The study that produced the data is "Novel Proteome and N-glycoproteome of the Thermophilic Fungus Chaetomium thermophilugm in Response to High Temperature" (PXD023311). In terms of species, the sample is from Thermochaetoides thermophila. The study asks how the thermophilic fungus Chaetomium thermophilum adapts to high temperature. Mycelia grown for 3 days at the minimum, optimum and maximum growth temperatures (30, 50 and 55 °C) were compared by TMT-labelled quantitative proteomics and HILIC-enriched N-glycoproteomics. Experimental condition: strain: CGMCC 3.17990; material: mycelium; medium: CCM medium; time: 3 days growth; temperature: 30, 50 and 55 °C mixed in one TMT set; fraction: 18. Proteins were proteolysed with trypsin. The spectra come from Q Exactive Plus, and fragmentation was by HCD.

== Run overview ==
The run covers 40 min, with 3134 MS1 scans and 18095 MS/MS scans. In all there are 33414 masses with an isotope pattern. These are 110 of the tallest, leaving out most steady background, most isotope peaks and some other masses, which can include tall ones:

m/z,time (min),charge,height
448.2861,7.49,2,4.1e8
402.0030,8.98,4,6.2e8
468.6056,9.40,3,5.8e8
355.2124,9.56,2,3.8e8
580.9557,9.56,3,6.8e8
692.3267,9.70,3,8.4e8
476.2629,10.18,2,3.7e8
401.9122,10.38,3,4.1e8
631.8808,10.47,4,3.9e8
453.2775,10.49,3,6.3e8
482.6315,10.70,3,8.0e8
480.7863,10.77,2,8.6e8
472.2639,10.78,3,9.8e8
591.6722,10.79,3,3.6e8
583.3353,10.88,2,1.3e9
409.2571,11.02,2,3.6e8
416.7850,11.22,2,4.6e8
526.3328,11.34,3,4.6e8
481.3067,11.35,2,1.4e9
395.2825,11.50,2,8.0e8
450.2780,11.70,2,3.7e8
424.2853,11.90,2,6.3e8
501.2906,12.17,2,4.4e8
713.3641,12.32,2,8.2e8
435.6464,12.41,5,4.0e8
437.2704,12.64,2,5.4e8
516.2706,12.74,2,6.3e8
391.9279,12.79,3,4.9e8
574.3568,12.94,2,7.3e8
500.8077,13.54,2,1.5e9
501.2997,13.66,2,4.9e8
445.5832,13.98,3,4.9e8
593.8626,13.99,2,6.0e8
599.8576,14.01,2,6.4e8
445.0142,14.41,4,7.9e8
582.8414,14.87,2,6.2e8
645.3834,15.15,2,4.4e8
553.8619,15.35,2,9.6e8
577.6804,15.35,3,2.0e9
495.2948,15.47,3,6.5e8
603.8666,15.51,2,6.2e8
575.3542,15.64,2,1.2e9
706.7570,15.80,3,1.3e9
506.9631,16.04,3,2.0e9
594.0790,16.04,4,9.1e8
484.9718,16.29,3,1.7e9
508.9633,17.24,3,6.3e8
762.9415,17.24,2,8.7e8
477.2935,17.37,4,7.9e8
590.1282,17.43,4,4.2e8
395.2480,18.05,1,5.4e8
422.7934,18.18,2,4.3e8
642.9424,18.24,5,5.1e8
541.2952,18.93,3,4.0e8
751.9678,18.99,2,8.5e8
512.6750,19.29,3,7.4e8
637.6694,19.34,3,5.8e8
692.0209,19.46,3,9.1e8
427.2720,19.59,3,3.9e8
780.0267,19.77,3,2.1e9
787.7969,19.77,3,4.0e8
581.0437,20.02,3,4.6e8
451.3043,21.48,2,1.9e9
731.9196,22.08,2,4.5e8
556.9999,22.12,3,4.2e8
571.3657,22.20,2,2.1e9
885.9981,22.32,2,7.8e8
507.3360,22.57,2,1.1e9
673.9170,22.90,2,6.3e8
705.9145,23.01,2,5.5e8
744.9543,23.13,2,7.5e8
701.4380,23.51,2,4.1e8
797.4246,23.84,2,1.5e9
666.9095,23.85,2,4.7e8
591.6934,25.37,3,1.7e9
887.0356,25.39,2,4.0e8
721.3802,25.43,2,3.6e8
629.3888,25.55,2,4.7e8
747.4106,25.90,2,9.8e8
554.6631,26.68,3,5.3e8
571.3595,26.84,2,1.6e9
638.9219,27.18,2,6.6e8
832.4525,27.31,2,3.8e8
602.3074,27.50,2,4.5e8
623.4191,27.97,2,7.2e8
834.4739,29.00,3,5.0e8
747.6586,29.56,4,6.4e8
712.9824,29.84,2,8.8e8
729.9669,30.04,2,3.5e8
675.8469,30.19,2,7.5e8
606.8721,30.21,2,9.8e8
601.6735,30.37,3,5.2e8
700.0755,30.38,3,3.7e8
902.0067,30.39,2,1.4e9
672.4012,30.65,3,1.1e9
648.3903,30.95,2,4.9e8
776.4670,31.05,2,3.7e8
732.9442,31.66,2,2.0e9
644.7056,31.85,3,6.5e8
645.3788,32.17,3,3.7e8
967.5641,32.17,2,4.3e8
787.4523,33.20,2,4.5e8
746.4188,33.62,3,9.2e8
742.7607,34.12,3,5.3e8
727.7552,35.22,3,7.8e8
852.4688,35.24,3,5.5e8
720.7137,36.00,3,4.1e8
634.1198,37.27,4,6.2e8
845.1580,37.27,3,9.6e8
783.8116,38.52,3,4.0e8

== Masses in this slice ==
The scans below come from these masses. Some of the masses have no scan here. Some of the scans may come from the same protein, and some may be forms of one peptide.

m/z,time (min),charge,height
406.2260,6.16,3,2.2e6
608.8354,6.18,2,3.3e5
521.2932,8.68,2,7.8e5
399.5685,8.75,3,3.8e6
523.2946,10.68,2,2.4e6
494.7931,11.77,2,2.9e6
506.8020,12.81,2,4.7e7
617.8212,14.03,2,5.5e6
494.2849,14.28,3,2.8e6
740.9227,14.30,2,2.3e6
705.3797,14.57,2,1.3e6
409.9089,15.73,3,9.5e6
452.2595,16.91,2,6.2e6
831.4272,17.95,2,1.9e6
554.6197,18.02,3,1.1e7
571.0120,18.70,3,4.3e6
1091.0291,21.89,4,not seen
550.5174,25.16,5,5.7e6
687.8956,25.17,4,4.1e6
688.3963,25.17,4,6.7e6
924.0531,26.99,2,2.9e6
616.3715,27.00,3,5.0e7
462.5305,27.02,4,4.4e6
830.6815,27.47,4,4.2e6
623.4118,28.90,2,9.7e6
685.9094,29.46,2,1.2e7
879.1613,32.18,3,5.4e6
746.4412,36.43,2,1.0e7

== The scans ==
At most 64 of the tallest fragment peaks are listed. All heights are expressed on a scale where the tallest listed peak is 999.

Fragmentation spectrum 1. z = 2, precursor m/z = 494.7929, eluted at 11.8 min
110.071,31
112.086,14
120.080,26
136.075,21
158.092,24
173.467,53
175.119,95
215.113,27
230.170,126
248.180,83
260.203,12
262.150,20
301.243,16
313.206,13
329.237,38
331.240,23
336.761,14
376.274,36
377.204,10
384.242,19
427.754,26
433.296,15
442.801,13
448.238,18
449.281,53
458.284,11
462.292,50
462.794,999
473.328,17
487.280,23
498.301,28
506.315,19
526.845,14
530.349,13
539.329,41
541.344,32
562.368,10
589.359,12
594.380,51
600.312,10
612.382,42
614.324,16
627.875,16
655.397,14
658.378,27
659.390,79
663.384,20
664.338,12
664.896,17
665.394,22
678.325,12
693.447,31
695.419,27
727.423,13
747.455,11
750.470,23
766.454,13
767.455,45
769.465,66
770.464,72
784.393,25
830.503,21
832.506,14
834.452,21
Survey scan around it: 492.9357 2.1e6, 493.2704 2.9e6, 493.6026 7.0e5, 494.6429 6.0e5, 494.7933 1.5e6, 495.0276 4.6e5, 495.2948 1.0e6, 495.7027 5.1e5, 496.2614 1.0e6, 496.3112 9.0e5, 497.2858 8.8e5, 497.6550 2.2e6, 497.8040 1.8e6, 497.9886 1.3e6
Putative peptide: (+229.16)-M(+15.99)APLVGR
ID confidence: 90%
Explained peaks: 112.086 (imm R-NH3), 158.092 (y1-NH3), 175.119 (y1), 215.113 (y2-NH3), 230.170 (intact tag), 377.204 (b1), 384.242 (b2-CH4SO), 448.238 (b2), 462.794 (precursor-CH4SO 2+), 541.344 (y5), 594.380 (b4-CH4SO), 612.382 (y6), 658.378 (b4), 693.447 (b5-CH4SO), 750.470 (b6-CH4SO)

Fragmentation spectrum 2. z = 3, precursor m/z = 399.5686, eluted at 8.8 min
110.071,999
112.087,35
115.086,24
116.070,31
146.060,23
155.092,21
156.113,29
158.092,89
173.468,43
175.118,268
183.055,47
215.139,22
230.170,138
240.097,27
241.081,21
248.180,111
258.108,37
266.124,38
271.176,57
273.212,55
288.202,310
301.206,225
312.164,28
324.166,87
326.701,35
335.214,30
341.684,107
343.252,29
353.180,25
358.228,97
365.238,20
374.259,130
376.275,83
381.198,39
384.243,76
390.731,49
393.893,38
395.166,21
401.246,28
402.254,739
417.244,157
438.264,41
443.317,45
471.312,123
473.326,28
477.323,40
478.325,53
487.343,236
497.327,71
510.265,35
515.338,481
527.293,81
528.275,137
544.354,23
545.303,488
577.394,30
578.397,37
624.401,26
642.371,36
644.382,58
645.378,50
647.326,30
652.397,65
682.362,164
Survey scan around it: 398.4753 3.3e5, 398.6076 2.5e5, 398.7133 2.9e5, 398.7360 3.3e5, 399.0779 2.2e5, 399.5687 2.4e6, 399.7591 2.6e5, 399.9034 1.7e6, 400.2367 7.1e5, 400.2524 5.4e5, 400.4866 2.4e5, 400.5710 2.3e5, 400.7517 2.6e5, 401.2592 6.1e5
Putative peptide: (+229.16)-ATIHQEIR
ID confidence: 99%
Explained peaks: 110.071 (imm H), 112.087 (imm R-NH3), 158.092 (y1-NH3), 175.118 (y1), 215.139 (TI internal), 230.170 (intact tag), 240.097 (QE-H2O internal), 258.108 (QE internal), 266.124 (HQ internal), 271.176 (y2-NH3), 273.212 (a1), 288.202 (y2), 301.206 (b1), 326.701 (b4 2+), 341.684 (y5 2+), 374.259 (a2), 384.243 (b2-H2O), 390.731 (b5 2+), 393.893 (precursor-NH3 3+), 395.166 (HQE internal), 402.254 (b2), 417.244 (y3), 487.343 (a3), 497.327 (b3-H2O), 515.338 (b3), 527.293 (y4-H2O), 528.275 (y4-NH3), 545.303 (y4), 624.401 (a4), 652.397 (b4), 682.362 (y5)

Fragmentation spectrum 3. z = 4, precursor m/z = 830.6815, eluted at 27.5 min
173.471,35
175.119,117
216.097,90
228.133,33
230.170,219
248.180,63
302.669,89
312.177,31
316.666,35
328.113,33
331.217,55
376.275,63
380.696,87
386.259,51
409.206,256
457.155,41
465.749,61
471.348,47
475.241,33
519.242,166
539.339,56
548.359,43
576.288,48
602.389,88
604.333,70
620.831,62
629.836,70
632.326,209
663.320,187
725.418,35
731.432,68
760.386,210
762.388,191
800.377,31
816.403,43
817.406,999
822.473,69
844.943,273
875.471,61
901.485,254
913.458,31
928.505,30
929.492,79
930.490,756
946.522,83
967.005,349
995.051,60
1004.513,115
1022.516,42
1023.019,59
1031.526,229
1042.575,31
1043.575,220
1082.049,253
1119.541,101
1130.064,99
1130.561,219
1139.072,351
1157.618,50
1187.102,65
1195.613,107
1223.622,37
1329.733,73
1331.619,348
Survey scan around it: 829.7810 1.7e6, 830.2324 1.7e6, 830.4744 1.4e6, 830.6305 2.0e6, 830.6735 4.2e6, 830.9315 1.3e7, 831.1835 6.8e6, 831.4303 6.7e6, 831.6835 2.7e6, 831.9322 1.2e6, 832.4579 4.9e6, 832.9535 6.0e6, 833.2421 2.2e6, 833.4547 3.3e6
Putative peptide: (+229.16)-EC(+57.02)IQGLINTEMIK(+229.16)PDDEIVSTYHR
ID confidence: 99%
Explained peaks: 175.119 (y1), 216.097 (NT internal), 228.133 (IN internal), 230.170 (intact tag), 312.177 (y2), 328.113 (PDD internal), 331.217 (a1), 457.155 (PDDE internal), 471.348 (IK(+229.16) internal), 475.241 (y3), 519.242 (b2), 576.288 (y4), 602.389 (MIK(+229.16) internal), 604.333 (a3), 632.326 (b3), 663.320 (y5), 731.432 (EMIK(+229.16) internal), 760.386 (b4), 762.388 (y6), 800.377 (b5-NH3), 817.406 (b5), 844.943 (y12 2+), 875.471 (y7), 901.485 (y13 2+), 913.458 (b6-NH3), 930.490 (b6), 967.005 (y14 2+), 995.051 (b13 2+), 1004.513 (y8), 1022.516 (y15-H2O 2+), 1023.019 (y15-NH3 2+), 1031.526 (y15 2+), 1043.575 (b7), 1082.049 (y16 2+), 1119.541 (y9), 1130.064 (y17-H2O 2+), 1130.561 (y17-NH3 2+), 1139.072 (y17 2+), 1157.618 (b8), 1187.102 (y18-NH3 2+), 1195.613 (y18 2+), 1331.619 (y11)

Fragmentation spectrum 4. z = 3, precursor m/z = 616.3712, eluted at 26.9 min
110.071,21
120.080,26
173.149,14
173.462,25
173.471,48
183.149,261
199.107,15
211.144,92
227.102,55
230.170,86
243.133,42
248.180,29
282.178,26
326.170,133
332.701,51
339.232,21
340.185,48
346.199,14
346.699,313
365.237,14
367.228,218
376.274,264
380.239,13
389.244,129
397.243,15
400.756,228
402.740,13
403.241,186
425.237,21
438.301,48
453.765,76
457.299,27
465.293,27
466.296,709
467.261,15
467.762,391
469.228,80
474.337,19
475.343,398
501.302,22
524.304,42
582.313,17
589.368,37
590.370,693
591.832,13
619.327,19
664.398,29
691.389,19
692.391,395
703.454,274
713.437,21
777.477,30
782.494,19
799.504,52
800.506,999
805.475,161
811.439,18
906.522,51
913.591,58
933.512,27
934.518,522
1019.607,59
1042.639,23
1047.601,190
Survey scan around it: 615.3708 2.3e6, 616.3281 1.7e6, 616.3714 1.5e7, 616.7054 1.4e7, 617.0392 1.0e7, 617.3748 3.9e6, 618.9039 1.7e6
Putative peptide: (+229.16)-HVPEIELPIDVK(+229.16)
ID confidence: 99%
Explained peaks: 110.071 (imm H), 183.149 (LP-CO internal), 199.107 (PE-CO internal), 211.144 (LP internal), 227.102 (PE internal), 230.170 (intact tag), 243.133 (EI internal), 282.178 (b3 2+), 326.170 (VPE internal), 339.232 (a1), 340.185 (PEI internal), 346.699 (b4 2+), 367.228 (b1), 376.274 (y1), 400.756 (y5 2+), 403.241 (b5 2+), 425.237 (PIDV internal), 438.301 (a2), 457.299 (y6 2+), 466.296 (b2), 467.762 (b6 2+), 469.228 (PEIE internal), 475.343 (y2), 524.304 (b7 2+), 582.313 (PEIEL internal), 590.370 (y3), 664.398 (a4), 692.391 (b4), 703.454 (y4), 777.477 (a5), 782.494 (y5-H2O), 800.506 (y5), 805.475 (b5), 906.522 (a6), 913.591 (y6), 934.518 (b6), 1019.607 (a7), 1042.639 (y7), 1047.601 (b7)

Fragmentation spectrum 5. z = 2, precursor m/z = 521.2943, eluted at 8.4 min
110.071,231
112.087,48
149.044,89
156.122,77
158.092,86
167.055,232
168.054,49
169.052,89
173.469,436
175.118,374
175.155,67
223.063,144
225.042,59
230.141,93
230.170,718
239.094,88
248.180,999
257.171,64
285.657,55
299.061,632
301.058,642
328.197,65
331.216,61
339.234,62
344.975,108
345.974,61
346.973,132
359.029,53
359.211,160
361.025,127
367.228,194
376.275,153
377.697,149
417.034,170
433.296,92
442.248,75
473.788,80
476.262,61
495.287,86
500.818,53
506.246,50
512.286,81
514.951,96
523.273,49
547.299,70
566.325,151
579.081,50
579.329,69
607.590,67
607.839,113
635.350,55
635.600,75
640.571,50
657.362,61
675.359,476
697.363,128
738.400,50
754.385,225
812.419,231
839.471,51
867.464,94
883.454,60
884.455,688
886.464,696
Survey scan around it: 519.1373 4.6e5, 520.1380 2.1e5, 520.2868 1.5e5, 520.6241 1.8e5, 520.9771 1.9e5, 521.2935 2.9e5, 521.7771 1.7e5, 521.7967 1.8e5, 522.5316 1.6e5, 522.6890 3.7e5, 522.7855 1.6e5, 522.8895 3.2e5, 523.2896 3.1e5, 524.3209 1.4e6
Putative peptide: (+229.16)-HGAAMGLR
ID confidence: 99%
Explained peaks: 110.071 (imm H), 112.087 (imm R-NH3), 158.092 (y1-NH3), 175.118 (y1), 230.170 (intact tag), 328.197 (y3-NH3), 339.234 (a1), 367.228 (b1), 377.697 (b6 2+), 476.262 (y4), 495.287 (b3), 512.286 (precursor-H2O 2+), 547.299 (y5), 566.325 (b4), 675.359 (y7), 697.363 (b5), 754.385 (b6), 839.471 (a7), 867.464 (b7)

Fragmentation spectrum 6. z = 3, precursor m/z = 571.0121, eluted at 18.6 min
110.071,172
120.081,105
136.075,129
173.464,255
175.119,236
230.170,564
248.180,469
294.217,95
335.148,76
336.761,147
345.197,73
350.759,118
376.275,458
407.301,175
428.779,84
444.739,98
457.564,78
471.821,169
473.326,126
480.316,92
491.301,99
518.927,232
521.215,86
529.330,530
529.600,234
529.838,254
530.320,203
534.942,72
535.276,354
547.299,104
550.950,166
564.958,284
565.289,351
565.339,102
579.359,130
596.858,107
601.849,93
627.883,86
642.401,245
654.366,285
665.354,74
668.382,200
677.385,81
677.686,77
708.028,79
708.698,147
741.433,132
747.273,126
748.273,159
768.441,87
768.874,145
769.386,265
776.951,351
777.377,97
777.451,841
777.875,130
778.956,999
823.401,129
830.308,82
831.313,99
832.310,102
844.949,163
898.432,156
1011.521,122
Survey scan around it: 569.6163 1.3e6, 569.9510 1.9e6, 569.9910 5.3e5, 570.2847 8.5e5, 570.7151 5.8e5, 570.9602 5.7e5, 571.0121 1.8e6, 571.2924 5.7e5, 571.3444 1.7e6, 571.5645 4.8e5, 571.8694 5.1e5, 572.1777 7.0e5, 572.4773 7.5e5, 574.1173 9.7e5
Putative peptide: (+229.16)-K(+229.16)ILEDYDK(+229.16)
ID confidence: 99%
Explained peaks: 136.075 (imm Y), 230.170 (intact tag), 294.217 (b1 2+), 350.759 (b2 2+), 376.275 (y1), 407.301 (b3 2+), 471.821 (b4 2+), 491.301 (y2), 529.330 (b5 2+), 565.339 (precursor-NH3 3+), 654.366 (y3), 668.382 (b7 2+), 769.386 (y4), 898.432 (y5), 1011.521 (y6)

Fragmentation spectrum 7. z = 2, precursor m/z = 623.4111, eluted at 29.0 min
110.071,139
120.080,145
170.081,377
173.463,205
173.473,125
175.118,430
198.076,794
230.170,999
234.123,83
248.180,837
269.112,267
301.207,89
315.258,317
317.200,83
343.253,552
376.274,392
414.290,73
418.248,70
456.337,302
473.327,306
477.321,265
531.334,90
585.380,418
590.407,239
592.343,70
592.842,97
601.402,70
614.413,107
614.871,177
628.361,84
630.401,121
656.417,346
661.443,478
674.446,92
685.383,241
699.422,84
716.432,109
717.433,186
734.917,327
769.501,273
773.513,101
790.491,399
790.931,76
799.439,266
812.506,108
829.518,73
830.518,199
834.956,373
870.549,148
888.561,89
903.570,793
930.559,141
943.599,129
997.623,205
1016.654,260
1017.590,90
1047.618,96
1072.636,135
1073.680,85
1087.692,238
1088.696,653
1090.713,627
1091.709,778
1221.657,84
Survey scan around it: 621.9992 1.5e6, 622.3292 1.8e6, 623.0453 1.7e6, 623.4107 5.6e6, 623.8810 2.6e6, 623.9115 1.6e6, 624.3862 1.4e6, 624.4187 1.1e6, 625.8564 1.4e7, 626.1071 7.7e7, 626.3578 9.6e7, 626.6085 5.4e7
Putative peptide: (+229.16)-ILEALTK(+229.16)
ID confidence: 99%
Explained peaks: 230.170 (intact tag), 315.258 (a1), 343.253 (b1), 376.274 (y1), 456.337 (b2), 477.321 (y2), 585.380 (b3), 590.407 (y3), 614.413 (precursor-H2O 2+), 656.417 (b4), 661.443 (y4), 769.501 (b5), 790.491 (y5), 870.549 (b6), 903.570 (y6)
Looks chimeric with: (+229.16)-STIVSLLER, charge 2, m/z 623.88; its peaks: 175.118 (y1), 418.248 (b2), 531.334 (b3), 630.401 (b4), 716.432 (y6), 717.433 (b5), 829.518 (y7), 830.518 (b6), 930.559 (y8), 943.599 (b7), 1072.636 (b8)

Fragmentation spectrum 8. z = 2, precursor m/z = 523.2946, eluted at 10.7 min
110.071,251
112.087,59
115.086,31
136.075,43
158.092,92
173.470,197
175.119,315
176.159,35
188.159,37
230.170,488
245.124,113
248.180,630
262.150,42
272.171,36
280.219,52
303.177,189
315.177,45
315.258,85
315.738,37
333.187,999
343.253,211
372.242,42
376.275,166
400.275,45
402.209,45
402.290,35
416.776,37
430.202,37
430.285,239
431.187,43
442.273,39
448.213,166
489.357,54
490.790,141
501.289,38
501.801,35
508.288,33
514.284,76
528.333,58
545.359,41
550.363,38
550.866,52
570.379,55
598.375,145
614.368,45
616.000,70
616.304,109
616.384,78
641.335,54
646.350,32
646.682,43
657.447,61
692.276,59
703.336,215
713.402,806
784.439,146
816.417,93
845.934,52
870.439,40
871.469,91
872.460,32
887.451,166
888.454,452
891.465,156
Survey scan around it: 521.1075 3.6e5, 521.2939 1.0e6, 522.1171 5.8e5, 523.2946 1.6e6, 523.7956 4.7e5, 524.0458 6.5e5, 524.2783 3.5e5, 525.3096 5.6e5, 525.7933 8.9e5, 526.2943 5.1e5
Putative peptide: (+229.16)-LSPAN(+0.98)ASR
ID confidence: 99%
Explained peaks: 112.087 (imm R-NH3), 158.092 (y1-NH3), 175.119 (y1), 230.170 (intact tag), 245.124 (y2-NH3), 262.150 (y2), 315.177 (y3-H2O), 315.258 (a1), 333.187 (y3), 343.253 (b1), 402.290 (a2), 430.202 (y4-H2O), 430.285 (b2), 431.187 (y4-NH3), 448.213 (y4), 514.284 (precursor-H2O 2+), 570.379 (a4), 598.375 (b4), 616.304 (y6), 703.336 (y7), 713.402 (b5), 784.439 (b6), 871.469 (b7)

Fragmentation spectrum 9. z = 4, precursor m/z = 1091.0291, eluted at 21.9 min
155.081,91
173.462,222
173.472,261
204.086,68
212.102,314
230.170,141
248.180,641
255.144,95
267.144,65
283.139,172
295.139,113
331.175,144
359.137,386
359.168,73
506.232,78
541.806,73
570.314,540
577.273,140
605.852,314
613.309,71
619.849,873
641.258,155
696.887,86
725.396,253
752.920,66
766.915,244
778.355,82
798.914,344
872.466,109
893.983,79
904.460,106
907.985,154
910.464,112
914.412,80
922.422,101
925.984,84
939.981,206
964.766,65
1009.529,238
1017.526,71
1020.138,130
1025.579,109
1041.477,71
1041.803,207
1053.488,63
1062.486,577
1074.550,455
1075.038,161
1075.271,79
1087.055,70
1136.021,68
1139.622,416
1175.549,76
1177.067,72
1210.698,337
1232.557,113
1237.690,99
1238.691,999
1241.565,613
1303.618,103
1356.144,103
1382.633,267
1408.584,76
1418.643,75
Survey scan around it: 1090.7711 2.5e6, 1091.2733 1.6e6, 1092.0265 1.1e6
Putative peptide: none found

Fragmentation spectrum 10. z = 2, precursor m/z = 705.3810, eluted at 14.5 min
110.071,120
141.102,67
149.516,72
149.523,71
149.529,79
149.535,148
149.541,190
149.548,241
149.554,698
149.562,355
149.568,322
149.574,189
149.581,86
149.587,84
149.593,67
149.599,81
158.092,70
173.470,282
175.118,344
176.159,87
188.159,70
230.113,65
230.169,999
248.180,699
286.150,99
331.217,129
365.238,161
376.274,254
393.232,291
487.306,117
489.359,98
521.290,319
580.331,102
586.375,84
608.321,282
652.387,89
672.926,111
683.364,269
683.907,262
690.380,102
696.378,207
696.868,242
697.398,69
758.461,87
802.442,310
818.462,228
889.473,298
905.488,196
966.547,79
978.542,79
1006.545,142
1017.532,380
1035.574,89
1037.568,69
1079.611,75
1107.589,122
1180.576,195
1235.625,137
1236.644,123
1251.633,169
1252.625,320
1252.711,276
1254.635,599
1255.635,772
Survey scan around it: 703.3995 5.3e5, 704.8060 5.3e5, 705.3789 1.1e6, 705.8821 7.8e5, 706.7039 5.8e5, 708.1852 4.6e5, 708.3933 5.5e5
Putative peptide: (+229.16)-YQSPLSTTQR
ID confidence: 99%
Explained peaks: 158.092 (y1-NH3), 175.118 (y1), 230.169 (intact tag), 286.150 (y2-NH3), 365.238 (a1), 393.232 (b1), 521.290 (b2), 580.331 (a3), 608.321 (b3), 696.378 (precursor-H2O 2+), 696.868 (precursor-NH3 2+), 802.442 (y7), 818.462 (b5), 889.473 (y8), 905.488 (b6), 978.542 (a7), 1006.545 (b7), 1017.532 (y9), 1107.589 (b8)

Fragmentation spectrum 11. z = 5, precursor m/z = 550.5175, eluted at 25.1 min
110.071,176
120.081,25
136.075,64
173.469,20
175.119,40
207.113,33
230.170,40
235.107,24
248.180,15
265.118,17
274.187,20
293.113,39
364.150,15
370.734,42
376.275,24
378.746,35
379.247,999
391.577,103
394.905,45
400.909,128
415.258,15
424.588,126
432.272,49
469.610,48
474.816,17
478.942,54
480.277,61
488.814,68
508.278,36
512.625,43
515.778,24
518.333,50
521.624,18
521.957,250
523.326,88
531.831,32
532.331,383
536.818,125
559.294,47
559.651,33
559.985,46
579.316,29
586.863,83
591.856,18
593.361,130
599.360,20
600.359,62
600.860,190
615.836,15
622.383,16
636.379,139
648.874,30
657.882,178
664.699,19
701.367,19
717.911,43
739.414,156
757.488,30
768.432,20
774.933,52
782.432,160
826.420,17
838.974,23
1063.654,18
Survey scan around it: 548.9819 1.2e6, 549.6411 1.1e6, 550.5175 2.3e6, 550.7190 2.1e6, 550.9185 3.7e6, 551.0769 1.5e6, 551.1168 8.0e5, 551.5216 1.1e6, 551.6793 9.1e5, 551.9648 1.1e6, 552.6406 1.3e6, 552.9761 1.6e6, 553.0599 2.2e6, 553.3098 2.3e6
Putative peptide: (+229.16)-FK(+229.16)ELSHAYEILSDPQK(+229.16)R
ID confidence: 99%
Explained peaks: 110.071 (imm H), 120.081 (imm F), 136.075 (imm Y), 175.119 (y1), 207.113 (AY-CO internal), 230.170 (intact tag), 235.107 (AY internal), 265.118 (YE-CO internal), 293.113 (YE internal), 364.150 (AYE internal), 370.734 (y4-NH3 2+), 379.247 (y4 2+), 400.909 (b6 3+), 424.588 (b7 3+), 432.272 (b3 2+), 478.942 (b8 3+), 480.277 (y6 2+), 488.814 (b4 2+), 521.957 (b9 3+), 523.326 (b5-H2O 2+), 532.331 (b5 2+), 536.818 (y7 2+), 559.651 (b10 3+), 559.985 (b10 3+ 13C), 591.856 (b6-H2O 2+), 593.361 (y8 2+), 600.860 (b6 2+), 636.379 (b7 2+), 648.874 (y9-H2O 2+), 657.882 (y9 2+), 664.699 (b13 3+), 717.911 (b8 2+), 739.414 (y10 2+), 757.488 (y4), 774.933 (y11 2+), 782.432 (b9 2+), 838.974 (b10 2+), 1063.654 (b5)

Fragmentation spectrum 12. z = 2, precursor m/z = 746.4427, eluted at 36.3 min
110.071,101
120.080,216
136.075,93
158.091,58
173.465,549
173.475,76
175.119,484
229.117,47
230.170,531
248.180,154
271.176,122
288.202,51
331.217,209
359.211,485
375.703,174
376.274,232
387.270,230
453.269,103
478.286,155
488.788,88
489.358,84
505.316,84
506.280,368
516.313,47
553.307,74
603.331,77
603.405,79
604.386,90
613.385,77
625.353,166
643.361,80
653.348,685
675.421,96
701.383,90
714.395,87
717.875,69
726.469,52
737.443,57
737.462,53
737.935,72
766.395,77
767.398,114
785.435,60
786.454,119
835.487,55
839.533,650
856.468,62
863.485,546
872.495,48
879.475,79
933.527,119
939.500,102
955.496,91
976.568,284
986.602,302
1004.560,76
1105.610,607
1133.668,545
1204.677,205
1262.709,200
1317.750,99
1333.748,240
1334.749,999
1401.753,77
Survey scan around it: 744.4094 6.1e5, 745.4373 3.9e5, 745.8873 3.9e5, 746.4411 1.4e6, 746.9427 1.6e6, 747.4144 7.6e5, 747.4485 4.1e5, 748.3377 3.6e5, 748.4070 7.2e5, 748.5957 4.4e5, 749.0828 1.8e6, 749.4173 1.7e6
Putative peptide: (+229.16)-EFFPLLEVLR
ID confidence: 99%
Explained peaks: 120.080 (imm F), 158.091 (y1-NH3), 175.119 (y1), 229.117 (EV internal), 230.170 (intact tag), 271.176 (y2-NH3), 288.202 (y2), 331.217 (a1), 359.211 (b1), 387.270 (y3), 453.269 (PLLE internal), 478.286 (a2), 506.280 (b2), 516.313 (y4), 625.353 (a3), 653.348 (b3), 835.487 (a5), 839.533 (y7), 863.485 (b5), 976.568 (b6), 986.602 (y8), 1105.610 (b7), 1133.668 (y9), 1204.677 (b8), 1317.750 (b9)

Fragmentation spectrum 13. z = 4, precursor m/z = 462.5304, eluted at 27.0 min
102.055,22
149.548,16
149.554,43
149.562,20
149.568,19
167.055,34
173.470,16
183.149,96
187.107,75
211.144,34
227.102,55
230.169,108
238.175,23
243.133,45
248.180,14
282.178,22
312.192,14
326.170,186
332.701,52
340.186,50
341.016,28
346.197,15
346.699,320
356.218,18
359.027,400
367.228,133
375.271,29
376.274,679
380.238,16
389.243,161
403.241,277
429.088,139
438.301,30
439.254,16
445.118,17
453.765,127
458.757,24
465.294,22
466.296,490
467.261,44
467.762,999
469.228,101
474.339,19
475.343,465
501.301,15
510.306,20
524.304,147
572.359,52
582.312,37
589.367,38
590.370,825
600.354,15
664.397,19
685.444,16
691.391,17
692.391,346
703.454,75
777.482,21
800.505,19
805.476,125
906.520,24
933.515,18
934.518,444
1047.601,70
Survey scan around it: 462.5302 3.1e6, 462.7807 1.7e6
The same neutral mass as scan 4, in a different charge state and at about the same time. Shared peaks include that scan's b6 2+, b7, b7 2+, y1, y2, y3, y4 and y5.
Putative peptide: (+229.16)-HVPEIELPIDVK(+229.16)
ID confidence: 99%
Explained peaks: 102.055 (imm E), 183.149 (LP-CO internal), 211.144 (LP internal), 227.102 (PE internal), 230.169 (intact tag), 238.175 (y2 2+), 243.133 (EI internal), 282.178 (b3 2+), 326.170 (VPE internal), 340.186 (PEI internal), 346.699 (b4 2+), 356.218 (IEL internal), 367.228 (b1), 376.274 (y1), 403.241 (b5 2+), 438.301 (a2), 439.254 (VPEI internal), 458.757 (b6-H2O 2+), 466.296 (b2), 467.762 (b6 2+), 469.228 (PEIE internal), 475.343 (y2), 524.304 (b7 2+), 572.359 (y3-H2O), 582.312 (PEIEL internal), 590.370 (y3), 664.397 (a4), 685.444 (y4-H2O), 692.391 (b4), 703.454 (y4), 777.482 (a5), 800.505 (y5), 805.476 (b5), 906.520 (a6), 934.518 (b6), 1047.601 (b7)

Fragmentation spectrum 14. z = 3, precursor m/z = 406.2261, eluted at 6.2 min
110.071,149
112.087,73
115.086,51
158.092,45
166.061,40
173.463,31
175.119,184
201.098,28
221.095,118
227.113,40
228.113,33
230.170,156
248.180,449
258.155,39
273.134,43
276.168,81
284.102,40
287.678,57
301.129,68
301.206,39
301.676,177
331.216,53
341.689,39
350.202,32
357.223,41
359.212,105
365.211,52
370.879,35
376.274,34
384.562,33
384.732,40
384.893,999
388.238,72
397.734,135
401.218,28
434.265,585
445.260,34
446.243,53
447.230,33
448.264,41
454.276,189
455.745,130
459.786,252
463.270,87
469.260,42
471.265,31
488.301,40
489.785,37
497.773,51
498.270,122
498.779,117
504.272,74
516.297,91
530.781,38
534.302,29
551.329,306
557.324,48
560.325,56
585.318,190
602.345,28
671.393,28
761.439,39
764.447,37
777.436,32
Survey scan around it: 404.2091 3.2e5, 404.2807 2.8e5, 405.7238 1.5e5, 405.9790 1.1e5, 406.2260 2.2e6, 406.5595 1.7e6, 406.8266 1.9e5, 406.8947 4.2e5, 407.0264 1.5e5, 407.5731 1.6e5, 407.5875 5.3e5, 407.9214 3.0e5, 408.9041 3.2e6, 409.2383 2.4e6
Putative peptide: (+229.16)-ESRPPVM(+15.99)R
ID confidence: 90%
Explained peaks: 112.087 (imm R-NH3), 158.092 (y1-NH3), 175.119 (y1), 230.170 (intact tag), 258.155 (y2-CH4SO), 301.676 (b3 2+), 331.216 (a1), 341.689 (b4-NH3 2+), 350.202 (b4 2+), 357.223 (y3-CH4SO), 359.212 (b1), 384.893 (precursor-CH4SO 3+), 446.243 (b2), 448.264 (b6 2+), 454.276 (y4-CH4SO), 551.329 (y5-CH4SO), 585.318 (b3-NH3), 602.345 (b3)

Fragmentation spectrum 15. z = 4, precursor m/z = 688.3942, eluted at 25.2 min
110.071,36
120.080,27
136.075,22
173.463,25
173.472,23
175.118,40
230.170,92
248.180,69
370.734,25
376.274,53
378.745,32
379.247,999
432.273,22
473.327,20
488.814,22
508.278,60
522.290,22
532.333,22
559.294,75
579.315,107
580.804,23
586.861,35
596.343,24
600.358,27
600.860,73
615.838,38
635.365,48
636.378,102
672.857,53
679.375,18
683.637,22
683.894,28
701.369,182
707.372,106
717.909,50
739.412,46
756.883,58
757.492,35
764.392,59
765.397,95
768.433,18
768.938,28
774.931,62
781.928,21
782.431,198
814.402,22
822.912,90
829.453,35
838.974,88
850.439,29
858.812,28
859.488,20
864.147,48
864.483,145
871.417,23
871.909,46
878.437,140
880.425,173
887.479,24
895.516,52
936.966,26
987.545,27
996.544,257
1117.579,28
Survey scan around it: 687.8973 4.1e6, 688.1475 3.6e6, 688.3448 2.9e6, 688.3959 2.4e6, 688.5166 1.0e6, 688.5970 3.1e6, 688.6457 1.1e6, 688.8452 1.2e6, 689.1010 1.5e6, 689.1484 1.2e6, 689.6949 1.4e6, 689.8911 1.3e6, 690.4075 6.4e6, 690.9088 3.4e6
Putative peptide: (+229.16)-FK(+229.16)ELSHAYEILSDPQK(+229.16)R selected as M+2
ID confidence: 99%
Explained peaks: 110.071 (imm H), 120.080 (imm F), 136.075 (imm Y), 175.118 (y1), 230.170 (intact tag), 370.734 (y4-NH3 2+), 379.247 (y4 2+), 432.273 (b3 2+), 488.814 (b4 2+), 532.333 (b5 2+), 600.860 (b6 2+), 636.378 (b7 2+), 683.637 (precursor-NH3 4+), 683.894 (precursor-NH3 4+ 13C), 717.909 (b8 2+), 739.412 (y10 2+), 757.492 (y4), 774.931 (y11 2+), 782.431 (b9 2+), 838.974 (b10 2+), 895.516 (b11 2+), 987.545 (b13-H2O 2+), 996.544 (b13 2+)

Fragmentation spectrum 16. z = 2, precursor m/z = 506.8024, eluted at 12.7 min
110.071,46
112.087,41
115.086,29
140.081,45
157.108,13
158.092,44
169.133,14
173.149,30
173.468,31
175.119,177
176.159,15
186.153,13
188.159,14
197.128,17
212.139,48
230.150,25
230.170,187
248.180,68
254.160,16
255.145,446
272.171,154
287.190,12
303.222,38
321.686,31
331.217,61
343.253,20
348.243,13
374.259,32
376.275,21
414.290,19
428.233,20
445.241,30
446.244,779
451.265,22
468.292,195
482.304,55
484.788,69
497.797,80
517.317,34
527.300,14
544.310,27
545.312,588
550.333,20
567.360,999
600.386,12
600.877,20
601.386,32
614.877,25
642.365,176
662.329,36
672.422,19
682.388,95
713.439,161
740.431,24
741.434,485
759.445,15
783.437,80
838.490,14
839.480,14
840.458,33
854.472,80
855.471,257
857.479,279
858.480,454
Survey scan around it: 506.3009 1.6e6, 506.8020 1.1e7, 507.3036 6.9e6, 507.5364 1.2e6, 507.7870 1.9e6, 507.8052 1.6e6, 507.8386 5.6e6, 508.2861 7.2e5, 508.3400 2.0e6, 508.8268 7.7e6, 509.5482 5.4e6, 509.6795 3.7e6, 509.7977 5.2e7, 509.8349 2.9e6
Putative peptide: (+229.16)-TDVPVPR
ID confidence: 99%
Explained peaks: 112.087 (imm R-NH3), 157.108 (y1-H2O), 158.092 (y1-NH3), 169.133 (VP-CO internal), 175.119 (y1), 197.128 (VP internal), 230.170 (intact tag), 254.160 (y2-H2O), 255.145 (y2-NH3), 272.171 (y2), 303.222 (a1), 331.217 (b1), 428.233 (b2-H2O), 446.244 (b2), 451.265 (y4-NH3), 468.292 (y4), 497.797 (precursor-H2O 2+), 517.317 (a3), 527.300 (b3-H2O), 545.312 (b3), 550.333 (y5-NH3), 567.360 (y5), 642.365 (b4), 682.388 (y6), 713.439 (a5), 741.434 (b5), 838.490 (b6)

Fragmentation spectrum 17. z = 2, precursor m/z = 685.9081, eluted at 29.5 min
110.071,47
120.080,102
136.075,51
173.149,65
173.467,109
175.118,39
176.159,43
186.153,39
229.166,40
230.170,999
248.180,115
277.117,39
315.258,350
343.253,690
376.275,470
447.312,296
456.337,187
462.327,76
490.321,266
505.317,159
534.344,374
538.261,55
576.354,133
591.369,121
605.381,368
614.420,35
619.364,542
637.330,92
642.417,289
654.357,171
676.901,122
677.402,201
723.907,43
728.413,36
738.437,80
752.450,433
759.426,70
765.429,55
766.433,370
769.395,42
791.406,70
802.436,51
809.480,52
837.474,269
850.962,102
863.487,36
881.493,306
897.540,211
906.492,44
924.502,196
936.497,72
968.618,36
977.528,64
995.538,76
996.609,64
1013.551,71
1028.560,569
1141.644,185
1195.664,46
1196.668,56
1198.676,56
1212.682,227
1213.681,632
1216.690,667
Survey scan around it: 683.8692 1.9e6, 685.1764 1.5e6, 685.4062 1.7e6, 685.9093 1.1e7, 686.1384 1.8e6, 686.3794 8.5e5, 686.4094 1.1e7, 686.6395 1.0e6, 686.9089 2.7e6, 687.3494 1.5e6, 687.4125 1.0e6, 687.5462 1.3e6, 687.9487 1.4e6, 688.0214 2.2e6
Putative peptide: (+229.16)-LFEFASAK(+229.16)
ID confidence: 99%
Explained peaks: 120.080 (imm F), 230.170 (intact tag), 277.117 (FE internal), 315.258 (a1), 343.253 (b1), 376.275 (y1), 447.312 (y2), 462.327 (a2), 490.321 (b2), 534.344 (y3), 591.369 (a3), 605.381 (y4), 619.364 (b3), 676.901 (precursor-H2O 2+), 677.402 (precursor-H2O 2+ 13C), 738.437 (a4), 752.450 (y5), 766.433 (b4), 809.480 (a5), 837.474 (b5), 863.487 (y6-H2O), 881.493 (y6), 906.492 (b6-H2O), 924.502 (b6), 977.528 (b7-H2O), 995.538 (b7), 1028.560 (y7)

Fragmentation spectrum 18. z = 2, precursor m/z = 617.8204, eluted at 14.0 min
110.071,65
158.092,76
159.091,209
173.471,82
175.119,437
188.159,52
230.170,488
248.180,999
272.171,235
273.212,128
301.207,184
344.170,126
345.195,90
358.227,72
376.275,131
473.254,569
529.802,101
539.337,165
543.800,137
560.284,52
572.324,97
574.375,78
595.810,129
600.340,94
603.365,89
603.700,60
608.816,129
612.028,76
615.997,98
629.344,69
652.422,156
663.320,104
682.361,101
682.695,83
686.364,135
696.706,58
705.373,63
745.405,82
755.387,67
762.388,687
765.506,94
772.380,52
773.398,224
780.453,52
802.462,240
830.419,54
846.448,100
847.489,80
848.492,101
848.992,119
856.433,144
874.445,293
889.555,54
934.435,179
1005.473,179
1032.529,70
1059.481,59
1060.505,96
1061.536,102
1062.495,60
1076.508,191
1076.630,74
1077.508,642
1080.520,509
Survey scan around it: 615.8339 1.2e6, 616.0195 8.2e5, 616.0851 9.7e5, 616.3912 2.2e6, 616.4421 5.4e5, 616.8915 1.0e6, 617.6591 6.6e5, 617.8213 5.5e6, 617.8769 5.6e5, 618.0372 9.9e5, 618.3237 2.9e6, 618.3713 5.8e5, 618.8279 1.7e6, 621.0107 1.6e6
Putative peptide: (+229.16)-AGDVGGSTWR
ID confidence: 99%
Explained peaks: 158.092 (y1-NH3), 159.091 (imm W), 175.119 (y1), 230.170 (intact tag), 273.212 (a1), 301.207 (b1), 344.170 (y2-NH3), 358.227 (b2), 473.254 (b3), 572.324 (b4), 608.816 (precursor-H2O 2+), 629.344 (b5), 663.320 (y6), 686.364 (b6), 745.405 (a7), 755.387 (b7-H2O), 762.388 (y7), 773.398 (b7), 846.448 (a8), 856.433 (b8-H2O), 874.445 (b8), 934.435 (y9)

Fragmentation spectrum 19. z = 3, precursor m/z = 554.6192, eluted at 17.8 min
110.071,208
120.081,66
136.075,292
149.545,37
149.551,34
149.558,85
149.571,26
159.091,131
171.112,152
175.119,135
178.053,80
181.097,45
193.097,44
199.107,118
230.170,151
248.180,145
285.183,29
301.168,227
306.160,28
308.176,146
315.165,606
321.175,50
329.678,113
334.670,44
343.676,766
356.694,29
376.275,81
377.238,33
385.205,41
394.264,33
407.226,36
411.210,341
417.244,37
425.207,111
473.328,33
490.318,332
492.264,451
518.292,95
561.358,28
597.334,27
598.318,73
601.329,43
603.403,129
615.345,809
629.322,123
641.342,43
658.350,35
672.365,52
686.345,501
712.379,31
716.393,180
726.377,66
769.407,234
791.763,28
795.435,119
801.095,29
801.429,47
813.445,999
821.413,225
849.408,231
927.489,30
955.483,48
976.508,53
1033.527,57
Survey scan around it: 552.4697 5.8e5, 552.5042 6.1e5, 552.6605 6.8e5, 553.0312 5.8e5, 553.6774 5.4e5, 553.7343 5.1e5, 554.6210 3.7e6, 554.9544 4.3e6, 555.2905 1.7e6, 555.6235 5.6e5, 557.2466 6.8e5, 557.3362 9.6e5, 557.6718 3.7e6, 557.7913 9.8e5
Putative peptide: (+229.16)-FDHGYPTPTLER
ID confidence: 99%
Explained peaks: 110.071 (imm H), 120.081 (imm F), 136.075 (imm Y), 171.112 (PT-CO internal), 175.119 (y1), 181.097 (PT-H2O internal), 199.107 (PT internal), 230.170 (intact tag), 306.160 (b3-H2O 2+), 308.176 (y5 2+), 315.165 (b3 2+), 334.670 (b4-H2O 2+), 343.676 (b4 2+), 377.238 (b1), 407.226 (y7 2+), 417.244 (y3), 425.207 (b5 2+), 492.264 (b2), 518.292 (y4), 597.334 (y5-H2O), 598.318 (y5-NH3), 601.329 (a3), 615.345 (y5), 629.322 (b3), 658.350 (a4), 686.345 (b4), 716.393 (y6), 795.435 (y7-H2O), 813.445 (y7), 821.413 (a5), 849.408 (b5), 976.508 (y8), 1033.527 (y9)

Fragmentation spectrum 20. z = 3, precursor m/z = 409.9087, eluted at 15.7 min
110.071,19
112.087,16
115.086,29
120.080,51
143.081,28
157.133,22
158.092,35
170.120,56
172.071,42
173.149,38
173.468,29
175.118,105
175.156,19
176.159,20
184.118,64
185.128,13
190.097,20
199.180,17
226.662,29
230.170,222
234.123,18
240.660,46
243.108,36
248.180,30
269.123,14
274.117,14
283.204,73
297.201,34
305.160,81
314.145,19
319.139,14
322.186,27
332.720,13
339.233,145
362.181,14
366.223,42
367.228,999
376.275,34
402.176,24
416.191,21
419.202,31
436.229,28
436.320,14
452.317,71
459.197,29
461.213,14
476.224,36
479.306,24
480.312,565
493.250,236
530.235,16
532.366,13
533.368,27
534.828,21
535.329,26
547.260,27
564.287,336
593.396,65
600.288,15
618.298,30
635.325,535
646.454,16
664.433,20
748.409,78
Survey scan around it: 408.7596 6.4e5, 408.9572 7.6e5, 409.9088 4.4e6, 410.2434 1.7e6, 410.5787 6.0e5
Putative peptide: (+229.16)-HLLAAGNFR
ID confidence: 99%
Explained peaks: 110.071 (imm H), 112.087 (imm R-NH3), 115.086 (AA-CO internal), 120.080 (imm F), 143.081 (AA internal), 157.133 (LA-CO internal), 158.092 (y1-NH3), 172.071 (GN internal), 175.118 (y1), 184.118 (b1 2+), 185.128 (LA internal), 230.170 (intact tag), 240.660 (b2 2+), 243.108 (AGN internal), 297.201 (b3 2+), 305.160 (y2-NH3), 314.145 (AAGN internal), 319.139 (GNF internal), 322.186 (y2), 332.720 (b4 2+), 339.233 (a1), 367.228 (b1), 419.202 (y3-NH3), 436.229 (y3), 452.317 (a2), 476.224 (y4-NH3), 480.312 (b2), 493.250 (y4), 547.260 (y5-NH3), 564.287 (y5), 593.396 (b3), 618.298 (y6-NH3), 635.325 (y6), 664.433 (b4), 748.409 (y7)

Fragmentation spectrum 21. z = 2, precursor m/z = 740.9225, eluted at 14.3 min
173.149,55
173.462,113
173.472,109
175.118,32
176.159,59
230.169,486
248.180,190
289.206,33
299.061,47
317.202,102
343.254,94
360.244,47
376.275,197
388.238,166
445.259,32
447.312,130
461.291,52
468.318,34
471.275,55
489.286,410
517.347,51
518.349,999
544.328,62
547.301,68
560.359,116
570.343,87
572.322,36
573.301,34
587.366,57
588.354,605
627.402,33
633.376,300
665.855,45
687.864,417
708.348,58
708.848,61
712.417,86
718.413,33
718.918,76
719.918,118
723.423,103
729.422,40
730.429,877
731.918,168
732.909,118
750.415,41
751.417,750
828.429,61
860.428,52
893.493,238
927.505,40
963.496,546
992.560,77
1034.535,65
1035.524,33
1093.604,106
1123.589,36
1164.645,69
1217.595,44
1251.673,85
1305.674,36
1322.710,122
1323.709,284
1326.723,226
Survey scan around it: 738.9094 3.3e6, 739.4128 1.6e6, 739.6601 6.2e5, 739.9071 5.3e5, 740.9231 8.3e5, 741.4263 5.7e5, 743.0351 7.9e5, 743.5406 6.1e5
Putative peptide: (+229.16)-SATVYPN(+0.98)AAK(+229.16)
ID confidence: 99%
Explained peaks: 230.169 (intact tag), 289.206 (a1), 317.202 (b1), 360.244 (a2), 376.275 (y1), 388.238 (b2), 447.312 (y2), 461.291 (a3), 471.275 (b3-H2O), 489.286 (b3), 518.349 (y3), 560.359 (a4), 570.343 (b4-H2O), 588.354 (b4), 633.376 (y4), 723.423 (a5), 730.429 (y5), 731.918 (precursor-H2O 2+), 751.417 (b5), 893.493 (y6), 963.496 (b7), 992.560 (y7), 1034.535 (b8), 1093.604 (y8), 1164.645 (y9)

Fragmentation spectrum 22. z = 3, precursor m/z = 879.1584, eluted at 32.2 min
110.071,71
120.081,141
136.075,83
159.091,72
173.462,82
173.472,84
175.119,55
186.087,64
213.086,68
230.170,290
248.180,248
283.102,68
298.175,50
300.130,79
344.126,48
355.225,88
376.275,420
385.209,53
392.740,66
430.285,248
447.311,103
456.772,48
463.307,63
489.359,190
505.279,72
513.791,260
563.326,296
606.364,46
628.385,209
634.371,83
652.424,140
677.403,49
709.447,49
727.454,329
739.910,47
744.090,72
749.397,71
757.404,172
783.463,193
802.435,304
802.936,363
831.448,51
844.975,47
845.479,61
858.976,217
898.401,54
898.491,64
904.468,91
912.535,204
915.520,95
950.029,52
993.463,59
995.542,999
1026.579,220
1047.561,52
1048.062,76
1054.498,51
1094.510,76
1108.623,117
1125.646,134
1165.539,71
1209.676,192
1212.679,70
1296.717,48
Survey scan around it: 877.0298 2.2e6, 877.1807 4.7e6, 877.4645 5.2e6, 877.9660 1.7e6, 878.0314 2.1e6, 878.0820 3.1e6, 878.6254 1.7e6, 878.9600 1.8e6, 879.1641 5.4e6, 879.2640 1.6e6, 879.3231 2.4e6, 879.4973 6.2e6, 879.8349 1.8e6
Putative peptide: (+229.16)-TVPTVGQNVSTITLPDMYLK(+229.16)
ID confidence: 99%
Explained peaks: 136.075 (imm Y), 186.087 (GQ internal), 213.086 (PD internal), 230.170 (intact tag), 298.175 (VPT internal), 300.130 (GQN internal), 344.126 (PDM internal), 376.275 (y1), 430.285 (b2), 489.359 (y2), 628.385 (b4), 652.424 (y3), 709.447 (b5-H2O), 727.454 (b5), 783.463 (y4), 898.491 (y5), 912.535 (b7), 995.542 (y6), 1026.579 (b8), 1108.623 (y7), 1125.646 (b9), 1209.676 (y8), 1212.679 (b10)

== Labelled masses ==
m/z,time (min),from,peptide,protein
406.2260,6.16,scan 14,(+229.16)-ESRPPVM(+15.99)R,Putative ADP-ribosylation factor (G0S756)
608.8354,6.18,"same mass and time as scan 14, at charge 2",(+229.16)-ESRPPVM(+15.99)R,Putative ADP-ribosylation factor (G0S756)
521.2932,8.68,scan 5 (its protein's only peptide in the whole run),(+229.16)-HGAAMGLR,TATA-binding protein-associated factor mot1 (G0S6C0) (rests on one peptide)
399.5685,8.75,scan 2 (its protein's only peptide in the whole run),(+229.16)-ATIHQEIR,Pseudouridine synthase-like protein (G0SFG3) (rests on one peptide)
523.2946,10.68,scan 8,(+229.16)-LSPAN(+0.98)ASR,NUP145
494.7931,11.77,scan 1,(+229.16)-M(+15.99)APLVGR,Peroxisomal ATPase PEX1 (G0SCH3)
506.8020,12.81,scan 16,(+229.16)-TDVPVPR,Aminoglycoside phosphotransferase domain-containing protein (G0RZI3)
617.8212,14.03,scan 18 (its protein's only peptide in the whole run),(+229.16)-AGDVGGSTWR,ER membrane protein (G0SDT1) (rests on one peptide)
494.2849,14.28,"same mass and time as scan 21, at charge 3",(+229.16)-SATVYPN(+0.98)AAK(+229.16),NUP145
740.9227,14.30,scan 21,(+229.16)-SATVYPN(+0.98)AAK(+229.16),NUP145
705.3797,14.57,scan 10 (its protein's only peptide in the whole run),(+229.16)-YQSPLSTTQR,FACT complex subunit (G0SDN1) (rests on one peptide)
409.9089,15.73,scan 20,(+229.16)-HLLAAGNFR,NUP145
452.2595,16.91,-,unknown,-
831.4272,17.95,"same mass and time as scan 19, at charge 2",(+229.16)-FDHGYPTPTLER,UDP-galactopyranose mutase-like protein (G0RZF1)
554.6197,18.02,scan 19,(+229.16)-FDHGYPTPTLER,UDP-galactopyranose mutase-like protein (G0RZF1)
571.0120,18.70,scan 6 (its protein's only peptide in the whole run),(+229.16)-K(+229.16)ILEDYDK(+229.16),NUP57 (rests on one peptide)
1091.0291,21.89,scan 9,unknown,-
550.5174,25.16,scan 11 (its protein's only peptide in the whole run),(+229.16)-FK(+229.16)ELSHAYEILSDPQK(+229.16)R,Mitochondrial protein import protein mas5-like protein (G0SGQ5) (rests on one peptide)
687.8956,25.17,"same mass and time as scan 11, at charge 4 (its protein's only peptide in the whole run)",(+229.16)-FK(+229.16)ELSHAYEILSDPQK(+229.16)R,Mitochondrial protein import protein mas5-like protein (G0SGQ5) (rests on one peptide)
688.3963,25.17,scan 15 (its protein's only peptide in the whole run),(+229.16)-FK(+229.16)ELSHAYEILSDPQK(+229.16)R selected as M+2,Mitochondrial protein import protein mas5-like protein (G0SGQ5) (rests on one peptide)
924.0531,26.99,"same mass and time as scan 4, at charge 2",(+229.16)-HVPEIELPIDVK(+229.16),Aminoglycoside phosphotransferase domain-containing protein (G0RZI3)
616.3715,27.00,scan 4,(+229.16)-HVPEIELPIDVK(+229.16),Aminoglycoside phosphotransferase domain-containing protein (G0RZI3)
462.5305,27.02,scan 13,(+229.16)-HVPEIELPIDVK(+229.16),Aminoglycoside phosphotransferase domain-containing protein (G0RZI3)
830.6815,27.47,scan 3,(+229.16)-EC(+57.02)IQGLINTEMIK(+229.16)PDDEIVSTYHR,UDP-galactopyranose mutase-like protein (G0RZF1)
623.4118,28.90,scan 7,(+229.16)-ILEALTK(+229.16),Peroxisomal ATPase PEX1 (G0SCH3)
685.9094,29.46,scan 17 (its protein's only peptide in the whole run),(+229.16)-LFEFASAK(+229.16),Peptidyl-prolyl cis-trans isomerase-like 1 (G0SES0) (rests on one peptide)
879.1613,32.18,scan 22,(+229.16)-TVPTVGQNVSTITLPDMYLK(+229.16),Putative ADP-ribosylation factor (G0S756)
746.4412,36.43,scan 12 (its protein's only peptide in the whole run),(+229.16)-EFFPLLEVLR,Aminoglycoside phosphotransferase domain-containing protein (G0S4C5) (rests on one peptide)

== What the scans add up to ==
- Scans 1 and 7: 2 peptides of Peroxisomal ATPase PEX1 (CTHT_0057230, G0SCH3, Chaetomium thermophilum). These scans cover residues 82-88 and 725-731 of its 1266 residues.
- Scans 3 and 19: 2 peptides of UDP-galactopyranose mutase-like protein (CTHT_0002740, G0RZF1, Chaetomium thermophilum). These scans cover residues 388-411 and 413-424 of its 515 residues.
- Scans 4, 13 and 16: 2 peptides of Aminoglycoside phosphotransferase domain-containing protein (CTHT_0003060, G0RZI3, Chaetomium thermophilum). These scans cover residues 21-32 and 84-90 of its 406 residues.
- Scans 8, 20 and 21: 3 peptides of Nucleoporin NUP145 (NUP145, G0SAK3, Chaetomium thermophilum). These scans cover residues 636-643, 920-929 and 1394-1402 of its 1793 residues.
- Scans 14 and 22: 2 peptides of Putative ADP-ribosylation factor (CTHT_0027500, G0S756, Chaetomium thermophilum). These scans cover residues 52-71 and 205-212 of its 212 residues.